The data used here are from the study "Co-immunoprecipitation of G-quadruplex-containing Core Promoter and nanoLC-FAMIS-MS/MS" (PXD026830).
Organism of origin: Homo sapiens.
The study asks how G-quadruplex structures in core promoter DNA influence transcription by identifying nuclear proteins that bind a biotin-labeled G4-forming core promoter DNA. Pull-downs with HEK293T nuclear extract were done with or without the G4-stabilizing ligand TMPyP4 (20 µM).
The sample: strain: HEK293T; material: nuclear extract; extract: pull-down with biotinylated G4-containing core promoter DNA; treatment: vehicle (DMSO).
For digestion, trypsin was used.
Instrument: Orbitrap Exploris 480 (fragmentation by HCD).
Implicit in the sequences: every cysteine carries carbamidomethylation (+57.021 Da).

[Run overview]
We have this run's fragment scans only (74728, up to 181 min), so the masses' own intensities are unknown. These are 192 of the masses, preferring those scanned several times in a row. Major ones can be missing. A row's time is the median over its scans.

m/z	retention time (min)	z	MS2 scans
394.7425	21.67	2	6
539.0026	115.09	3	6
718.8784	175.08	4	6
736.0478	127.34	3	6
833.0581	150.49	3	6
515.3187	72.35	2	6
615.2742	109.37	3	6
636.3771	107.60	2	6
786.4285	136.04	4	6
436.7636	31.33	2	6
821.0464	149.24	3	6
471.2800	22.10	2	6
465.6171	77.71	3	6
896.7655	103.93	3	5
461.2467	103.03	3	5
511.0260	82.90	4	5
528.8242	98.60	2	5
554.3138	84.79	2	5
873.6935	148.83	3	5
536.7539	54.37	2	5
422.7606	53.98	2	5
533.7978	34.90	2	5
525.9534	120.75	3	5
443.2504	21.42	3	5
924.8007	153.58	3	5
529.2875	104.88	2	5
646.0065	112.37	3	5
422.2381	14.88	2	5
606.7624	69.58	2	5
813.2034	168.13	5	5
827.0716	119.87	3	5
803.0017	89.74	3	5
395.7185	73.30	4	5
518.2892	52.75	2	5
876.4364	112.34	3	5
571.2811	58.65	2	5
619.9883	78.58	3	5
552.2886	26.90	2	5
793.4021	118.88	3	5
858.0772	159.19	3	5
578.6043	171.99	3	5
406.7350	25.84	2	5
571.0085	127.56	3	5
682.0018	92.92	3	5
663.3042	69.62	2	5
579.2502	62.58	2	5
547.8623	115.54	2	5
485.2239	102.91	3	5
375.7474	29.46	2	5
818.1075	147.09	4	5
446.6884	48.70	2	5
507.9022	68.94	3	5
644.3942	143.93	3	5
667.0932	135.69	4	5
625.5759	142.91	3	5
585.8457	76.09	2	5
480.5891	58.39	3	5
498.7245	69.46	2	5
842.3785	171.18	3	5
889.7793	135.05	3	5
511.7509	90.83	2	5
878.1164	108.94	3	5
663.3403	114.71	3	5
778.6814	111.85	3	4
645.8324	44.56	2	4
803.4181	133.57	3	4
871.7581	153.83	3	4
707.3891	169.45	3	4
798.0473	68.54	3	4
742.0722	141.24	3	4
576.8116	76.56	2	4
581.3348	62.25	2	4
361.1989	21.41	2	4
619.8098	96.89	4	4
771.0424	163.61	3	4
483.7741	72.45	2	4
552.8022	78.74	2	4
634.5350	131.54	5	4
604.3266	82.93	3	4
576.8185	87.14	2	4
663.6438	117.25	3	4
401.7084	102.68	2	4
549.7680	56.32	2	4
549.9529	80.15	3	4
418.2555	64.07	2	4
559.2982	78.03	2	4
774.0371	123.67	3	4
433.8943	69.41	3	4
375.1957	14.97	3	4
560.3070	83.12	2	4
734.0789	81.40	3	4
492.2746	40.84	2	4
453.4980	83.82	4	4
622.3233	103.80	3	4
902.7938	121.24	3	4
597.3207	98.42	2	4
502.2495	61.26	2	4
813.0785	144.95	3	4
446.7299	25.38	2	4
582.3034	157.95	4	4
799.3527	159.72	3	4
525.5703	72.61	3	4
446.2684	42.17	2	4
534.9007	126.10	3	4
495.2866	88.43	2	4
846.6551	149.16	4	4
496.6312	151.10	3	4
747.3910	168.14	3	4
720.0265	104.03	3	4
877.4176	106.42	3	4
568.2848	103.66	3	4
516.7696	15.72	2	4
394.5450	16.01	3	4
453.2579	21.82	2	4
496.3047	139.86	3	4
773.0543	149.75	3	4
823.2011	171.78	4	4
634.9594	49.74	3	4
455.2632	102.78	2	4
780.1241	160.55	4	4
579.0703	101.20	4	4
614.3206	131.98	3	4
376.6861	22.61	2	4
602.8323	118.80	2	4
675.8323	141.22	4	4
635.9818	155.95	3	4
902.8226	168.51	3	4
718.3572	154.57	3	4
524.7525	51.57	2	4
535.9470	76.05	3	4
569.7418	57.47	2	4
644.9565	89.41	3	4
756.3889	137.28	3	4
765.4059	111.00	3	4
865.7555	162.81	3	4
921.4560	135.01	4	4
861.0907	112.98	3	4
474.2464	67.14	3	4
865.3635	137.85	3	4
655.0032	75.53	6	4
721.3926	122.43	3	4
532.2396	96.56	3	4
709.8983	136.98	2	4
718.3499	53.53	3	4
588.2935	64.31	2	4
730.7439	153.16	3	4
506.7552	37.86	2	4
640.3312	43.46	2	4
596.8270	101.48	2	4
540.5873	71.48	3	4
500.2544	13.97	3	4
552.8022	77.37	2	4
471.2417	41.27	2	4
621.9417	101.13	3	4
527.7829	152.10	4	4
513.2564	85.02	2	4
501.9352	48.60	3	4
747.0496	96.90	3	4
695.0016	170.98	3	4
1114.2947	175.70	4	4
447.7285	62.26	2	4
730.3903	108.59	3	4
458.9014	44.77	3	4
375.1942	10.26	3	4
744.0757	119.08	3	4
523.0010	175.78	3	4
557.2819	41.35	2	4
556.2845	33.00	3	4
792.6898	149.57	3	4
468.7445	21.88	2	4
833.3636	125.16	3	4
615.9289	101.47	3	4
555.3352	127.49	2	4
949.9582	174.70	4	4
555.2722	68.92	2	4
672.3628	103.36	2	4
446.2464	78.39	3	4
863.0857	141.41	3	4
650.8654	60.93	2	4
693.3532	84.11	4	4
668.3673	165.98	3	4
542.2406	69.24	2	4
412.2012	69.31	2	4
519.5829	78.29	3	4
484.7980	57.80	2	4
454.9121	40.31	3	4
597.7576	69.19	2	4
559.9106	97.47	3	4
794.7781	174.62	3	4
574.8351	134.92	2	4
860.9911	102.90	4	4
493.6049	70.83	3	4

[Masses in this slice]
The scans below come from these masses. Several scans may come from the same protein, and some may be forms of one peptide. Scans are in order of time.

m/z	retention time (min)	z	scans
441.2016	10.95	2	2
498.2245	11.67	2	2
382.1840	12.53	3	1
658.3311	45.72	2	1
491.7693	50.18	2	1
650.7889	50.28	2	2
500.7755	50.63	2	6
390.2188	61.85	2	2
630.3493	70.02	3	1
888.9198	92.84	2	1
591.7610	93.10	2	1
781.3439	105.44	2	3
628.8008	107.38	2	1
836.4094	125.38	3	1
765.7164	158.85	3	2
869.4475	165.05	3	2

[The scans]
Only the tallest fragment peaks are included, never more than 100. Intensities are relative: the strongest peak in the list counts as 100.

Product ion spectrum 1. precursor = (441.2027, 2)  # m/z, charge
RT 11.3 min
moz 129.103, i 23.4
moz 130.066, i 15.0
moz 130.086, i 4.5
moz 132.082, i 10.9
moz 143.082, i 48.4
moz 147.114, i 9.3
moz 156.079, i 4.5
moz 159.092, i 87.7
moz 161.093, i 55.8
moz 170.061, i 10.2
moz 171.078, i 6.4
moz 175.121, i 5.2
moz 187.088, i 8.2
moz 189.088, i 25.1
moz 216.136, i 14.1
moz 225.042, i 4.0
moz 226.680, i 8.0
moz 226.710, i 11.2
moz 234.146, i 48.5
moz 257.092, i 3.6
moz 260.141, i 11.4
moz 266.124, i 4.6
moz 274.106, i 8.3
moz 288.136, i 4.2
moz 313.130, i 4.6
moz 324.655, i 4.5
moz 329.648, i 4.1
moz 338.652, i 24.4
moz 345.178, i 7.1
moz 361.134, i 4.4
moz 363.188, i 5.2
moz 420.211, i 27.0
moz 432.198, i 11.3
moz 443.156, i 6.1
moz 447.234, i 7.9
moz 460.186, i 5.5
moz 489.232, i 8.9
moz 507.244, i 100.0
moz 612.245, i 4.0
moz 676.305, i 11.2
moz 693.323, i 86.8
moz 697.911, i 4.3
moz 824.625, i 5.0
Peptide: STWSGESK (0.99)
Peak identities: y_5 507.244, W immonium 159.092, y_6 693.323, a_2 161.093, y_2 234.146, y_4 420.211, b_2 189.088, y_6-NH3++ 338.652, y_1-H2O 129.103, y_2-H2O 216.136, int TW-CO 260.141, p-H2O++ 432.198, y_1 147.114, y_5-H2O 489.232, int SGE 274.106, y_3-H2O 345.178, b_2-H2O 171.078, int WSGE 460.186, y_3 363.188, y_1-NH3 130.086, int TW 288.136

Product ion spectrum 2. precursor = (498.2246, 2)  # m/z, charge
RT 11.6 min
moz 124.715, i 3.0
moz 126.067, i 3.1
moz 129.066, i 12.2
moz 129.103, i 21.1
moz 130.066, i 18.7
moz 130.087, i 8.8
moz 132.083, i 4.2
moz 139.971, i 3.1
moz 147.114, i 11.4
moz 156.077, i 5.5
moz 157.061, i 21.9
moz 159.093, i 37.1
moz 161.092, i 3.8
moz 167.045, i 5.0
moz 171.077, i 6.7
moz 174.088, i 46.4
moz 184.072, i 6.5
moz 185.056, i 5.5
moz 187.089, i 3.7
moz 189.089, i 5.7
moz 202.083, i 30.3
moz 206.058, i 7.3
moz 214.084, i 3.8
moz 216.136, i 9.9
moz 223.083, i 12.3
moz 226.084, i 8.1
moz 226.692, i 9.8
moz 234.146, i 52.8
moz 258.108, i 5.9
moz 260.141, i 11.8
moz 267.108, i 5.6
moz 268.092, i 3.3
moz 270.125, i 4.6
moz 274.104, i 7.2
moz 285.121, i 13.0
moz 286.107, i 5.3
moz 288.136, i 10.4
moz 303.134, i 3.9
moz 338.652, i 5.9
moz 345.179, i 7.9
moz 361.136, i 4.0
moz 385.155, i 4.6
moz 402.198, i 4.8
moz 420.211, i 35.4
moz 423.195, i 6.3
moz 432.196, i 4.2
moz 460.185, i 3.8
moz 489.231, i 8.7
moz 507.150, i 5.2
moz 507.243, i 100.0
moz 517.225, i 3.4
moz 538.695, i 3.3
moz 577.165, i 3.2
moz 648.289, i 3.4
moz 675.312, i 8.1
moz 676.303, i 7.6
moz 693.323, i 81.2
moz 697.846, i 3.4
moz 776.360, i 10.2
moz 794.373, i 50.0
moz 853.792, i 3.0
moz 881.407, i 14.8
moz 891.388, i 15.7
Compared with scan 1, the neutral mass is about 114.04 Da heavier. Shared peaks include that scan's y_1, y_2, y_4, y_5 and y_6. Moved by the same mass: scan 1's b_2 to 303.134 (b_3 here).
Peptide: NSTWSGESK (0.99)
Peak identities: y_5 507.243, y_6 693.323, y_2 234.146, y_7 794.373, a_2 174.088, W immonium 159.093, y_4 420.211, b_2 202.083, y_1-H2O 129.103, y_8 881.407, b_3-H2O 285.121, int TW-CO 260.141, y_1 147.114, int TW 288.136, y_7-H2O 776.360, y_2-H2O 216.136, y_1-NH3 130.087, y_5-H2O 489.231, y_6-H2O 675.312, y_3-H2O 345.179, y_6-NH3 676.303, int SGE 274.104, int ST-H2O 171.077, b_2-H2O 184.072, y_6-NH3++ 338.652, int ST 189.089, b_2-NH3 185.056, b_3-NH3 286.107, y_4-H2O 402.198, int TW-H2O 270.125, y_8-H2O++ 432.196, int SGES 361.136, b_3 303.134, int ST-CO 161.092, int WSGE 460.185

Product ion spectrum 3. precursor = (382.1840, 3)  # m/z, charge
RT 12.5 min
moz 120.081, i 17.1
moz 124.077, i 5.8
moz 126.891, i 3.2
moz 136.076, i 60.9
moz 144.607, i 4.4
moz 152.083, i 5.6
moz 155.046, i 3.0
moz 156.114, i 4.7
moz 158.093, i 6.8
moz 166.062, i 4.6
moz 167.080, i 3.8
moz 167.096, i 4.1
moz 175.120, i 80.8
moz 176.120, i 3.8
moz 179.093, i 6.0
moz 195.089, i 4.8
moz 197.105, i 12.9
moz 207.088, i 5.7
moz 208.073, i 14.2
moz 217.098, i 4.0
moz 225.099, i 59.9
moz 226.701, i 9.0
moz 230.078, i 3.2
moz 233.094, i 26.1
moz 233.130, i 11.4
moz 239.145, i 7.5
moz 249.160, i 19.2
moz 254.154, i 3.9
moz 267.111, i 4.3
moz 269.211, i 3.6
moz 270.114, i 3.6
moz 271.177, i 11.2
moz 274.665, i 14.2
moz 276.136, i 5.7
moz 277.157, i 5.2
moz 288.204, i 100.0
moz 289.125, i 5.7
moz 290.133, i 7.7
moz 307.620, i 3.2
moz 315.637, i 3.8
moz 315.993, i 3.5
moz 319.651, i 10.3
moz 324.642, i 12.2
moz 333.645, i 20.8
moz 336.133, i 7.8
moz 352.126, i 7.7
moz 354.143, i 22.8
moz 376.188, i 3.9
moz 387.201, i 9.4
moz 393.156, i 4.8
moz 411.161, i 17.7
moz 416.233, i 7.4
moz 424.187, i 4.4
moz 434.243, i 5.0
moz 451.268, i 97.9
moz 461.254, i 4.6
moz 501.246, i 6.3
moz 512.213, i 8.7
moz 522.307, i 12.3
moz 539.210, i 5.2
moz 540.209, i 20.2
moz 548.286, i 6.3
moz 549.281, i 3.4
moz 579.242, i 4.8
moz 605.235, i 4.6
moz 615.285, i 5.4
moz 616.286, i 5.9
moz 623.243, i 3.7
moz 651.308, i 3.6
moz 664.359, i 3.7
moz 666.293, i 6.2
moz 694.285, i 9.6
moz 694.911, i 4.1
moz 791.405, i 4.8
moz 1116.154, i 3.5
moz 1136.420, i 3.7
Peptide: SHEGET(-18.01)AYIR (0.85)
Peak identities: y_2 288.204, y_3 451.268, y_1 175.120, Y immonium 136.076, b_2 225.099, b_3 354.143, b_5 540.209, int YI-CO 249.160, b_4 411.161, a_2 197.105, y_4 522.307, y_2-NH3 271.177, b_7 694.285, y_7-H2O++ 387.201, a_5 512.213, b_3-H2O 336.133, y_1-NH3 158.093, b_2-H2O 207.088, int YI 277.157, y_3-NH3 434.243, b_4-H2O 393.156, y_7 791.405, b_6-H2O 605.235, y_2++ 144.607, int HE 267.111, p-H2O+++ 376.188, b_6 623.243

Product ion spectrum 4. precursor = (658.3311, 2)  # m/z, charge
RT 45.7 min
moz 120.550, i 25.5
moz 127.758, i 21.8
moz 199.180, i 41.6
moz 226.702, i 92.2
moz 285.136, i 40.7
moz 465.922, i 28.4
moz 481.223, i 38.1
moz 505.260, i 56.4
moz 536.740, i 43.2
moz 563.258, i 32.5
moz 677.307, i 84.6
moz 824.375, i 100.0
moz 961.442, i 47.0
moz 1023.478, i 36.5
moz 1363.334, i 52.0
Peptide: ILQHFGDGLCR (0.90)
Peak identities: y_7 824.375, y_6 677.307, y_4 505.260, y_8 961.442, y_9-NH3++ 536.740, a_2 199.180, int HF 285.136, y_8++ 481.223

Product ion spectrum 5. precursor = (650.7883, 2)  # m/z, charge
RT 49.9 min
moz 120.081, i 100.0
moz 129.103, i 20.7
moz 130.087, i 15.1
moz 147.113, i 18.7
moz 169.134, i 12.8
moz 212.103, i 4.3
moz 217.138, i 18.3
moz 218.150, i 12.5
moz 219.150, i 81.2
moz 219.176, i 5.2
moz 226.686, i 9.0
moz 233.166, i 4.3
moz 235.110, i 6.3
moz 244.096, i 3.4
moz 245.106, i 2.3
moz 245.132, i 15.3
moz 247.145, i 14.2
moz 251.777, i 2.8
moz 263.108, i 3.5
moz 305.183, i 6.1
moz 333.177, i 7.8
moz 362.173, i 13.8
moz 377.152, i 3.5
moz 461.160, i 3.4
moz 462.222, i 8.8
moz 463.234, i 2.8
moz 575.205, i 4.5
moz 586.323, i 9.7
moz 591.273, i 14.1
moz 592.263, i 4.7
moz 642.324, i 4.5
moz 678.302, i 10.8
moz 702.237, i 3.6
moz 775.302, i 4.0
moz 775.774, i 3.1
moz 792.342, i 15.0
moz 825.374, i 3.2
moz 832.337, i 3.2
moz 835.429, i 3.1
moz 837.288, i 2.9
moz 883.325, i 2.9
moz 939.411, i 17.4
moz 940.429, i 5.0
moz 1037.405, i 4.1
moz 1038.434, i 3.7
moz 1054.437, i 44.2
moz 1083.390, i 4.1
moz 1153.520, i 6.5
Peptide: FVDFNSEEDAK (0.99)
Peak identities: F immonium 120.081, a_2 219.150, y_9 1054.437, y_1-H2O 129.103, y_1 147.113, y_8 939.411, y_1-NH3 130.087, y_7 792.342, b_2 247.145, b_3 362.173, y_2 218.150, y_6 678.302, y_4 462.222, y_3 333.177, y_9-NH3 1037.405

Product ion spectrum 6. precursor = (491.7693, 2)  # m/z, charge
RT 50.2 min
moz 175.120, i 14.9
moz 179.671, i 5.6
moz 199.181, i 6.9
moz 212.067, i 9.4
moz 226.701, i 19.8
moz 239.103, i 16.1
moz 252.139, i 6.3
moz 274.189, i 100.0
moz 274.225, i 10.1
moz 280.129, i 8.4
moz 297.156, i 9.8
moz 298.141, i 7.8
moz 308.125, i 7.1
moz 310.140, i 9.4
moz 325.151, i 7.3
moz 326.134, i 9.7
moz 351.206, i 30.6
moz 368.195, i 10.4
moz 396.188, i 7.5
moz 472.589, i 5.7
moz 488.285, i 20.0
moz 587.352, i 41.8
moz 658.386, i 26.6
Peptide: ND(-18.01)LAVVDVR (0.90)
Peak identities: y_2 274.189, y_5 587.352, y_6 658.386, y_4 488.285, y_1 175.120, a_4 368.195, a_3 297.156, b_2 212.067, b_4 396.188, b_3 325.151, b_3-NH3 308.125

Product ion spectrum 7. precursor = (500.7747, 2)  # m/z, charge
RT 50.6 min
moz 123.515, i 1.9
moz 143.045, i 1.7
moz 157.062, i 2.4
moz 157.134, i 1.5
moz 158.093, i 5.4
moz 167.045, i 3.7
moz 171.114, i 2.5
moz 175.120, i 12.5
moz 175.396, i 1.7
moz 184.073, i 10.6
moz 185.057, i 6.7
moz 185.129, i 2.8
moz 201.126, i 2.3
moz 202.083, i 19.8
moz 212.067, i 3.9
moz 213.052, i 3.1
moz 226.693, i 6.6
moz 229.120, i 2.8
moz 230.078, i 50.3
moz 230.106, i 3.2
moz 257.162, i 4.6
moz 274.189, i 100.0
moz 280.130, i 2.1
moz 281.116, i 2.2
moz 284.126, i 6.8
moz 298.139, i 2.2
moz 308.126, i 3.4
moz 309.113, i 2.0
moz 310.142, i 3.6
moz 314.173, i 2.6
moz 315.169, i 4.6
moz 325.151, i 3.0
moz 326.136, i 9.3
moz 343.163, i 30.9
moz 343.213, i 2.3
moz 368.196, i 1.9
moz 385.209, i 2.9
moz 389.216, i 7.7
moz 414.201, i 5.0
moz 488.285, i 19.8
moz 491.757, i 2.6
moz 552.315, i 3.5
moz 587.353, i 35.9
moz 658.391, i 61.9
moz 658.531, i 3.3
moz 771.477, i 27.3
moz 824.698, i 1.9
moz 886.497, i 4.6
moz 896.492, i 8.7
Relative to scan 6, this peptide measures about 18.01 Da heavier. The peaks in common include scan 6's y_1, y_2, y_4, y_5 and y_6. Moved by the same mass: scan 6's b_2 to 230.078, b_3 to 343.163, b_4 to 414.201.
Peptide: NDLAVVDVR (0.99)
Peak identities: y_2 274.189, y_6 658.391, b_2 230.078, y_5 587.353, b_3 343.163, y_7 771.477, a_2 202.083, y_4 488.285, y_1 175.120, b_3-NH3 326.136, y_3 389.216, y_1-NH3 158.093, b_4 414.201, y_2-NH3 257.162, y_8 886.497, a_3 315.169, b_2-H2O 212.067, b_2-NH3 213.052, b_3-H2O 325.151, int AVVD 385.209, int DL 229.120, int LA 185.129, int VVD 314.173, int AV 171.114, int DL-CO 201.126, int LA-CO 157.134

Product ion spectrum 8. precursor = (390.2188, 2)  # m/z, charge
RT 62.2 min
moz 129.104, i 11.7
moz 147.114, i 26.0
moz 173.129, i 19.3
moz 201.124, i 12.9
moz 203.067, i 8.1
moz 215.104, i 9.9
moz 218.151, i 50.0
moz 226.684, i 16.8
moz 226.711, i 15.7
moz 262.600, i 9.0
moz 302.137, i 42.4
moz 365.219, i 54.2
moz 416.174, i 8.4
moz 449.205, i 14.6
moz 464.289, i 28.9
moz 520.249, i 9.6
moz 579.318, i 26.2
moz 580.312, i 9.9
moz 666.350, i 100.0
Peptide: ISDVFAK (0.99)
Peak identities: y_6 666.350, y_3 365.219, y_2 218.151, int SDV 302.137, y_4 464.289, y_5 579.318, y_1 147.114, a_2 173.129, int SDVF 449.205, b_2 201.124, y_1-H2O 129.104, int DV 215.104, int SD 203.067

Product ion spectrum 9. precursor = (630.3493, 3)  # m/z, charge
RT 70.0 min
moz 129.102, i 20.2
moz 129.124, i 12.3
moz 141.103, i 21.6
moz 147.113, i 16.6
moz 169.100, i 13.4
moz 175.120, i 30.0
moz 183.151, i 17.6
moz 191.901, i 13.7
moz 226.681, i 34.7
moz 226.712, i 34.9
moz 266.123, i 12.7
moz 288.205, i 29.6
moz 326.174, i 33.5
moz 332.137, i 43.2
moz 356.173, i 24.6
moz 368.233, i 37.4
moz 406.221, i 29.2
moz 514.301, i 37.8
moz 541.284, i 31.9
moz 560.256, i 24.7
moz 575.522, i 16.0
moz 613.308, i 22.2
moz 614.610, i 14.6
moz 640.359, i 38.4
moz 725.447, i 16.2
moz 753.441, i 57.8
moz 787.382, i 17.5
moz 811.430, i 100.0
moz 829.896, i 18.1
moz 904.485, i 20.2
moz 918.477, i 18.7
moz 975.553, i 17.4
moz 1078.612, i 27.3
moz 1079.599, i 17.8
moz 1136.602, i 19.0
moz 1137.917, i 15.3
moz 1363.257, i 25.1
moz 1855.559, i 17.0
Peptide: RQQQVLPLDPAEPEIR (0.90)
Peak identities: y_7 811.430, b_6 753.441, b_5 640.359, y_4 514.301, int PLD 326.174, b_4 541.284, y_1 175.120, y_2 288.205, y_7++ 406.221, b_9 1078.612, int PA-CO 141.103, y_10 1136.602, a_6 725.447, int PA 169.100

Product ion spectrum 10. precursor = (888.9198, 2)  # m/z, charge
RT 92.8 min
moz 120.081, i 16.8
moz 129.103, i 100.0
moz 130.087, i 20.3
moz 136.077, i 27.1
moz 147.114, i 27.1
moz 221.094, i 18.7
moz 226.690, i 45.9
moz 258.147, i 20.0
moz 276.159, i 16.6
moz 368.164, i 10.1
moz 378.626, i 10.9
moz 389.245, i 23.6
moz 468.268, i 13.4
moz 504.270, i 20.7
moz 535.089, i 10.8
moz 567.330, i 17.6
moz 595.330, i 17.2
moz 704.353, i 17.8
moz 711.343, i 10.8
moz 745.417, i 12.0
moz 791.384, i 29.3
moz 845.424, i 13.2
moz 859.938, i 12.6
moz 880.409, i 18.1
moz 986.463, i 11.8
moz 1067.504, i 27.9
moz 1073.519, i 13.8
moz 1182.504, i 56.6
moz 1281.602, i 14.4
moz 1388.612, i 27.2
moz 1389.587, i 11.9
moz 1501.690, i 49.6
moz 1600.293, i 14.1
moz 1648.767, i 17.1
Peptide: KFGYVDFESAEDLEK (0.99)
Peak identities: y_1-H2O 129.103, y_10 1182.504, b_13 1501.690, y_7 791.384, y_9 1067.504, b_12 1388.612, Y immonium 136.077, y_1 147.114, y_3 389.245, y_4 504.270, y_1-NH3 130.087, y_2-H2O 258.147, int GY 221.094, p-NH3++ 880.409, y_6 704.353, b_5 595.330, y_14 1648.767, F immonium 120.081, y_2 276.159, y_11 1281.602, b_9 1073.519, b_8 986.463, int FGY 368.164

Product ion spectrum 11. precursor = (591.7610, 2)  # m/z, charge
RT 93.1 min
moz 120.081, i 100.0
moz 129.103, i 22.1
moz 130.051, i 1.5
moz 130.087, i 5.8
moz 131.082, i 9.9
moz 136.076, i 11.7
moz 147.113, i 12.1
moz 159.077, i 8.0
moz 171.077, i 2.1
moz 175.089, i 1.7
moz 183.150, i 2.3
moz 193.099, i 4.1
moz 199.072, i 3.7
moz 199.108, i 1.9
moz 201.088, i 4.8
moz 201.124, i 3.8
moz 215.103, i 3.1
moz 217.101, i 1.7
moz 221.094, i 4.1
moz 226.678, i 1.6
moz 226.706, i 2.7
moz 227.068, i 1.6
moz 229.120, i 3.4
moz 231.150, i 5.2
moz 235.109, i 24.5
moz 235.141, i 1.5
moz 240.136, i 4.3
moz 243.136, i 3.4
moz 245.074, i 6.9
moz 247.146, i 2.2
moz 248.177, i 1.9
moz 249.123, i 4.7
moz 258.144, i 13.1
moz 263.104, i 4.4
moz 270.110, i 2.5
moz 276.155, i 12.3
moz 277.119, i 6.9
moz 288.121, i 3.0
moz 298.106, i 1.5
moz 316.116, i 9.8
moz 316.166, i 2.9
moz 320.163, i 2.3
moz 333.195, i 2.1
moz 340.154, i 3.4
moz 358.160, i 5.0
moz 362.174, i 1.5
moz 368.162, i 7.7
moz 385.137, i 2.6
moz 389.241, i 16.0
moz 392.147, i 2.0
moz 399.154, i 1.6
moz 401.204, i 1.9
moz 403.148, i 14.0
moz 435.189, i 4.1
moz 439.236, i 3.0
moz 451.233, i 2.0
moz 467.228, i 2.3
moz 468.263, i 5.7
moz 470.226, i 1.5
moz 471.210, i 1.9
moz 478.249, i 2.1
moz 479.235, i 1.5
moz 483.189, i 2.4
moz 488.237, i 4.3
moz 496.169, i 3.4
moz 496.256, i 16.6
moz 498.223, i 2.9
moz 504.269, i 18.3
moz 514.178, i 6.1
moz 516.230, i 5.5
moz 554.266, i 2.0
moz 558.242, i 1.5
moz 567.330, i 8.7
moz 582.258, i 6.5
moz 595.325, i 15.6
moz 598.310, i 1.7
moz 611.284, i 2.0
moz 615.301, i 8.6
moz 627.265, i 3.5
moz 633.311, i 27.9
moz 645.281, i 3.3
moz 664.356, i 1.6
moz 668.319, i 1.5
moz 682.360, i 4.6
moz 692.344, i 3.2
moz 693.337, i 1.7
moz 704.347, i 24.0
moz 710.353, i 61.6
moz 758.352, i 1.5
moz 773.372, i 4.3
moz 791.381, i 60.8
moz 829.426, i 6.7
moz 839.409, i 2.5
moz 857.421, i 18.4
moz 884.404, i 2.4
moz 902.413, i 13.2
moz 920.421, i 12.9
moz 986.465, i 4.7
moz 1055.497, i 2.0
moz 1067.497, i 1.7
Compared with scan 10, the neutral mass is about 594.32 Da lighter. The peaks in common include scan 10's y_1, y_2, y_3, y_4, y_6, y_7 and y_9. Shifted by that mass: scan 10's b_8 to 392.147 (b_3 here).
Peptide: DFESAEDLEK (0.99)
Peak identities: F immonium 120.081, y_7 791.381, y_5 633.311, a_2 235.109, y_6 704.347, y_1-H2O 129.103, y_4 504.269, y_3 389.241, int SAED 403.148, y_8-H2O 902.413, y_2-H2O 258.144, y_8 920.421, y_2 276.155, y_1 147.113, int SA-CO 131.082, int AED 316.116, y_5-H2O 615.301, int SA 159.077, int FE 277.119, y_1-NH3 130.087, int EDL 358.160, int AE 201.088, int FE-CO 249.123, b_2 263.104, y_7-H2O 773.372, int FESA 435.189, int DL-CO 201.124, int EDL-H2O 340.154, int LE 243.136, int DL 229.120, int ESA 288.121, int ESA-H2O 270.110, b_3 392.147, y_9 1067.497, int AED-H2O 298.106

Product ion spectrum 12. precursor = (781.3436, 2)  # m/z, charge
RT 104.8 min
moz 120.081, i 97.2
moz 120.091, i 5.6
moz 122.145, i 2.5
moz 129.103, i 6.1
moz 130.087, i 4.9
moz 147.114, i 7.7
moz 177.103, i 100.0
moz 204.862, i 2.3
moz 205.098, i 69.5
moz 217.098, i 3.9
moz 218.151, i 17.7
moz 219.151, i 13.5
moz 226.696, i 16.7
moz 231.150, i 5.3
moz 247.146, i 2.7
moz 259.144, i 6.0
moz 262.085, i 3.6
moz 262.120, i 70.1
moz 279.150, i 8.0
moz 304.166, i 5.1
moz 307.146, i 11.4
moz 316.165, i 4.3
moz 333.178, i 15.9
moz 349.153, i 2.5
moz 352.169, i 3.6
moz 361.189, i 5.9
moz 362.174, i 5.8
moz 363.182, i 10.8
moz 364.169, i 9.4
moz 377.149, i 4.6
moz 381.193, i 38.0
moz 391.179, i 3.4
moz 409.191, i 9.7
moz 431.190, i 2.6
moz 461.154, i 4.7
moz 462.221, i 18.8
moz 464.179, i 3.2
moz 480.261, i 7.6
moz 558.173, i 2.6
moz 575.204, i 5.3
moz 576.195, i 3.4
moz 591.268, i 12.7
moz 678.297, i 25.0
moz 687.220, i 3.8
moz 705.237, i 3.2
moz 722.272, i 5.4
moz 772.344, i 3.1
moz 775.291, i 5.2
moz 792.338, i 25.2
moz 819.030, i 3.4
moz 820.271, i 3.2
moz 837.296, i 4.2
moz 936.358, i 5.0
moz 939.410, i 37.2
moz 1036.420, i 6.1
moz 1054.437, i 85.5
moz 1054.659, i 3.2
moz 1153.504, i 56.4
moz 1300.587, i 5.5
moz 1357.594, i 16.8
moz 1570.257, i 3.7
Against scan 5, this peptide measures about 261.11 Da heavier. Shared peaks include scan 5's y_1, y_2, y_3, y_4, y_6, y_7, y_8 and y_9.
Peptide: GFGFVDFNSEEDAK (0.99)
Peak identities: a_2 177.103, F immonium 120.081, y_9 1054.437, b_3 262.120, b_2 205.098, y_10 1153.504, a_4 381.193, y_8 939.410, y_7 792.338, y_6 678.297, y_4 462.221, y_2 218.151, y_12 1357.594, y_3 333.178, int FV-CO 219.151, y_5 591.268, b_4 409.191, y_1 147.114, y_9-H2O 1036.420, y_1-H2O 129.103, int FVD 362.174, int GFV 304.166, y_1-NH3 130.087, int SEED 461.154, int DFN 377.149, int FGF 352.169, b_4-H2O 391.179, int DFNS 464.179, p-H2O++ 772.344, int FV 247.146, int FNS 349.153

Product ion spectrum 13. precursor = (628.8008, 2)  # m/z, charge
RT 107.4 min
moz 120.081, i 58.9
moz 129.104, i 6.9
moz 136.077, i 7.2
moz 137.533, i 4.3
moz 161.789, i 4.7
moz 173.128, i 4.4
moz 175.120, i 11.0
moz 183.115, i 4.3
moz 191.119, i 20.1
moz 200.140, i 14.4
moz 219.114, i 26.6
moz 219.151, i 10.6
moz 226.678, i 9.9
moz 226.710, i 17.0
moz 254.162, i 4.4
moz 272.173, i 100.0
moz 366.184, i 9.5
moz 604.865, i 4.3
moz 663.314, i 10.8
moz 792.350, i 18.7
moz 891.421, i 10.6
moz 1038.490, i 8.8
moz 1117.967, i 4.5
Peptide: FAFVEFEDPR (0.99)
Peak identities: y_2 272.173, F immonium 120.081, b_2 219.114, a_2 191.119, y_6 792.350, y_1 175.120, y_5 663.314, y_7 891.421, b_3 366.184, y_8 1038.490, y_2-H2O 254.162

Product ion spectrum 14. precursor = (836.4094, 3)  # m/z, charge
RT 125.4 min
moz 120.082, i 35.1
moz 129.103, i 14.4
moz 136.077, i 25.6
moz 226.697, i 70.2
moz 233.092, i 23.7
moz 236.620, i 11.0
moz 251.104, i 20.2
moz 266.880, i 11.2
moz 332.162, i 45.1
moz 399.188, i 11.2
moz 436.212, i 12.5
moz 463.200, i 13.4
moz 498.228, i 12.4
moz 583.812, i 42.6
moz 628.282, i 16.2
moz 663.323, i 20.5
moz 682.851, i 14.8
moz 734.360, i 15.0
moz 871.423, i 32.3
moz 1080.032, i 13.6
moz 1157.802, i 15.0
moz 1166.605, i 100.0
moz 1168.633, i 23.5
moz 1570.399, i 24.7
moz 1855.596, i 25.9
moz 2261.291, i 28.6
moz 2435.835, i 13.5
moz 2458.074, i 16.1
Peptide: YSVFEGELSDTIPVVHASIAGCR (0.90)
Peak identities: y_11 1166.605, y_6++ 332.162, y_11++ 583.812, F immonium 120.082, y_8 871.423, Y immonium 136.077, b_2-H2O 233.092, y_6 663.323, b_2 251.104, y_7 734.360, y_4 463.200, y_8++ 436.212

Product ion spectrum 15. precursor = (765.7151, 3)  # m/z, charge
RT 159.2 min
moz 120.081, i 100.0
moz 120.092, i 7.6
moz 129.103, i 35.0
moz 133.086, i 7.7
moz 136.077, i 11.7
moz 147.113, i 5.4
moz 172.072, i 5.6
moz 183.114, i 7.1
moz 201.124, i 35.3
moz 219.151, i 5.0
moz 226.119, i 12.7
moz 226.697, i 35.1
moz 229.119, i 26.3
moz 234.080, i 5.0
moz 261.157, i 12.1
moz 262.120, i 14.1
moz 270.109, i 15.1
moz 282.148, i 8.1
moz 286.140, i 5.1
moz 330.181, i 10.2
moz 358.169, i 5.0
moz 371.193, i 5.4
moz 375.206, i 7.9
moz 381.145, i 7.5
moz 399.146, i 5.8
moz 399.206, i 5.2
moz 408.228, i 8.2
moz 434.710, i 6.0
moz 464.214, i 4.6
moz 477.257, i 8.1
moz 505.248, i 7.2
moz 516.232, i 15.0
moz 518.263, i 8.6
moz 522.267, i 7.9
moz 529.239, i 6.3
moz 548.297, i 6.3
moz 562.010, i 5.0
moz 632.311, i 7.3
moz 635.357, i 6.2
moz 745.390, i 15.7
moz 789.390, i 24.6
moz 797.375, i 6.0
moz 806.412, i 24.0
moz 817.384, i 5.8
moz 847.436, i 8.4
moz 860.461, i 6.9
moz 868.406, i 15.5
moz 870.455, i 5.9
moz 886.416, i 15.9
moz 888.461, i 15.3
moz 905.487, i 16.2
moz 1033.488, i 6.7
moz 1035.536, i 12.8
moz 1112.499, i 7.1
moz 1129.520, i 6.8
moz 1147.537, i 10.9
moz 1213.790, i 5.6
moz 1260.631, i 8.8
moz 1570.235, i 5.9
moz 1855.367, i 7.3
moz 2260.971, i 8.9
Peptide: unassigned

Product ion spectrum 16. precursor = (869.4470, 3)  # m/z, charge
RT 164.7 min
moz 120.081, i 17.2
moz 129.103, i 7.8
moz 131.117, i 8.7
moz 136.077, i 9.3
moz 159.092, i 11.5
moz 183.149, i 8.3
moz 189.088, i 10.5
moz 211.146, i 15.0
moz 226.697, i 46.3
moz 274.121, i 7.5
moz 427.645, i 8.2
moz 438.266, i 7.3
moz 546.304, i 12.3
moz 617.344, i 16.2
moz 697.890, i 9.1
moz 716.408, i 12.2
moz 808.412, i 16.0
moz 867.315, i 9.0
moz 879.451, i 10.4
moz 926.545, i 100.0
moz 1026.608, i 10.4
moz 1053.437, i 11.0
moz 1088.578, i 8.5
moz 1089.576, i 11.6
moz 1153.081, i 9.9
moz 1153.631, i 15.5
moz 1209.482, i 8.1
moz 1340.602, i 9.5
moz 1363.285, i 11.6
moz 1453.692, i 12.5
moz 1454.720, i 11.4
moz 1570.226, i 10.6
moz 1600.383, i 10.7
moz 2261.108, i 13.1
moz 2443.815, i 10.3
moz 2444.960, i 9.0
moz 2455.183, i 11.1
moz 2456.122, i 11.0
Peptide: TSIEDQDELSSLLQVPLVAGTVNR plus a sodium ion in place of a proton (+21.982 Da), site not determined (0.40)
Peak identities: y_9 926.545, y_6 617.344, b_13 1453.692, y_5 546.304, y_7 716.408, b_9 1053.437, b_2 189.088, y_21++ 1153.081, b_12 1340.602, y_20++ 1088.578, b_11-H2O 1209.482

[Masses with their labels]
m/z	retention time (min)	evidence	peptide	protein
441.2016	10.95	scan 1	STWSGESK	NCL
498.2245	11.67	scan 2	NSTWSGESK	NCL
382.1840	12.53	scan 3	SHEGET(-18.01)AYIR	SRSF1
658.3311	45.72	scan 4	ILQHFGDGLCR	MUS81
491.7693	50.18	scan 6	ND(-18.01)LAVVDVR	NCL
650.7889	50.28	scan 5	FVDFNSEEDAK	NCL
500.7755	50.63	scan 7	NDLAVVDVR	NCL
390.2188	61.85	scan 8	ISDVFAK	NCL
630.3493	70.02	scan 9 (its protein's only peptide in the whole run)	RQQQVLPLDPAEPEIR	RAI1 (or a close relative) (rests on one peptide)
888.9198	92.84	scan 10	KFGYVDFESAEDLEK	NCL
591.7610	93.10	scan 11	DFESAEDLEK	NCL
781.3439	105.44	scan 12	GFGFVDFNSEEDAK	NCL
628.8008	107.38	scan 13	FAFVEFEDPR	SRSF1 (or a close relative)
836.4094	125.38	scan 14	YSVFEGELSDTIPVVHASIAGCR	EIF6
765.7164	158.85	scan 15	unassigned	-
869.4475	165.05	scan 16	TSIEDQDELSSLLQVPLVAGTVNR with a sodium ion in place of a proton (+21.982 Da) (unlocalised) (only a guess)	EIF6, if the peptide is right

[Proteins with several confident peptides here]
- Scans 1, 2, 5, 6, 7, 8, 10, 11 and 12: 8 peptides of Nucleolin (NCL, P19338). These scans cover residues 327-342, 348-362, 478-486 and 611-624 of its 710 residues.
- Scans 3 and 13: 2 peptides of Serine/arginine-rich splicing factor 1 (SRSF1, Q07955). These scans cover residues 56-65 and 182-191 of its 248 residues. 1 of the peptides could also come from a close relative.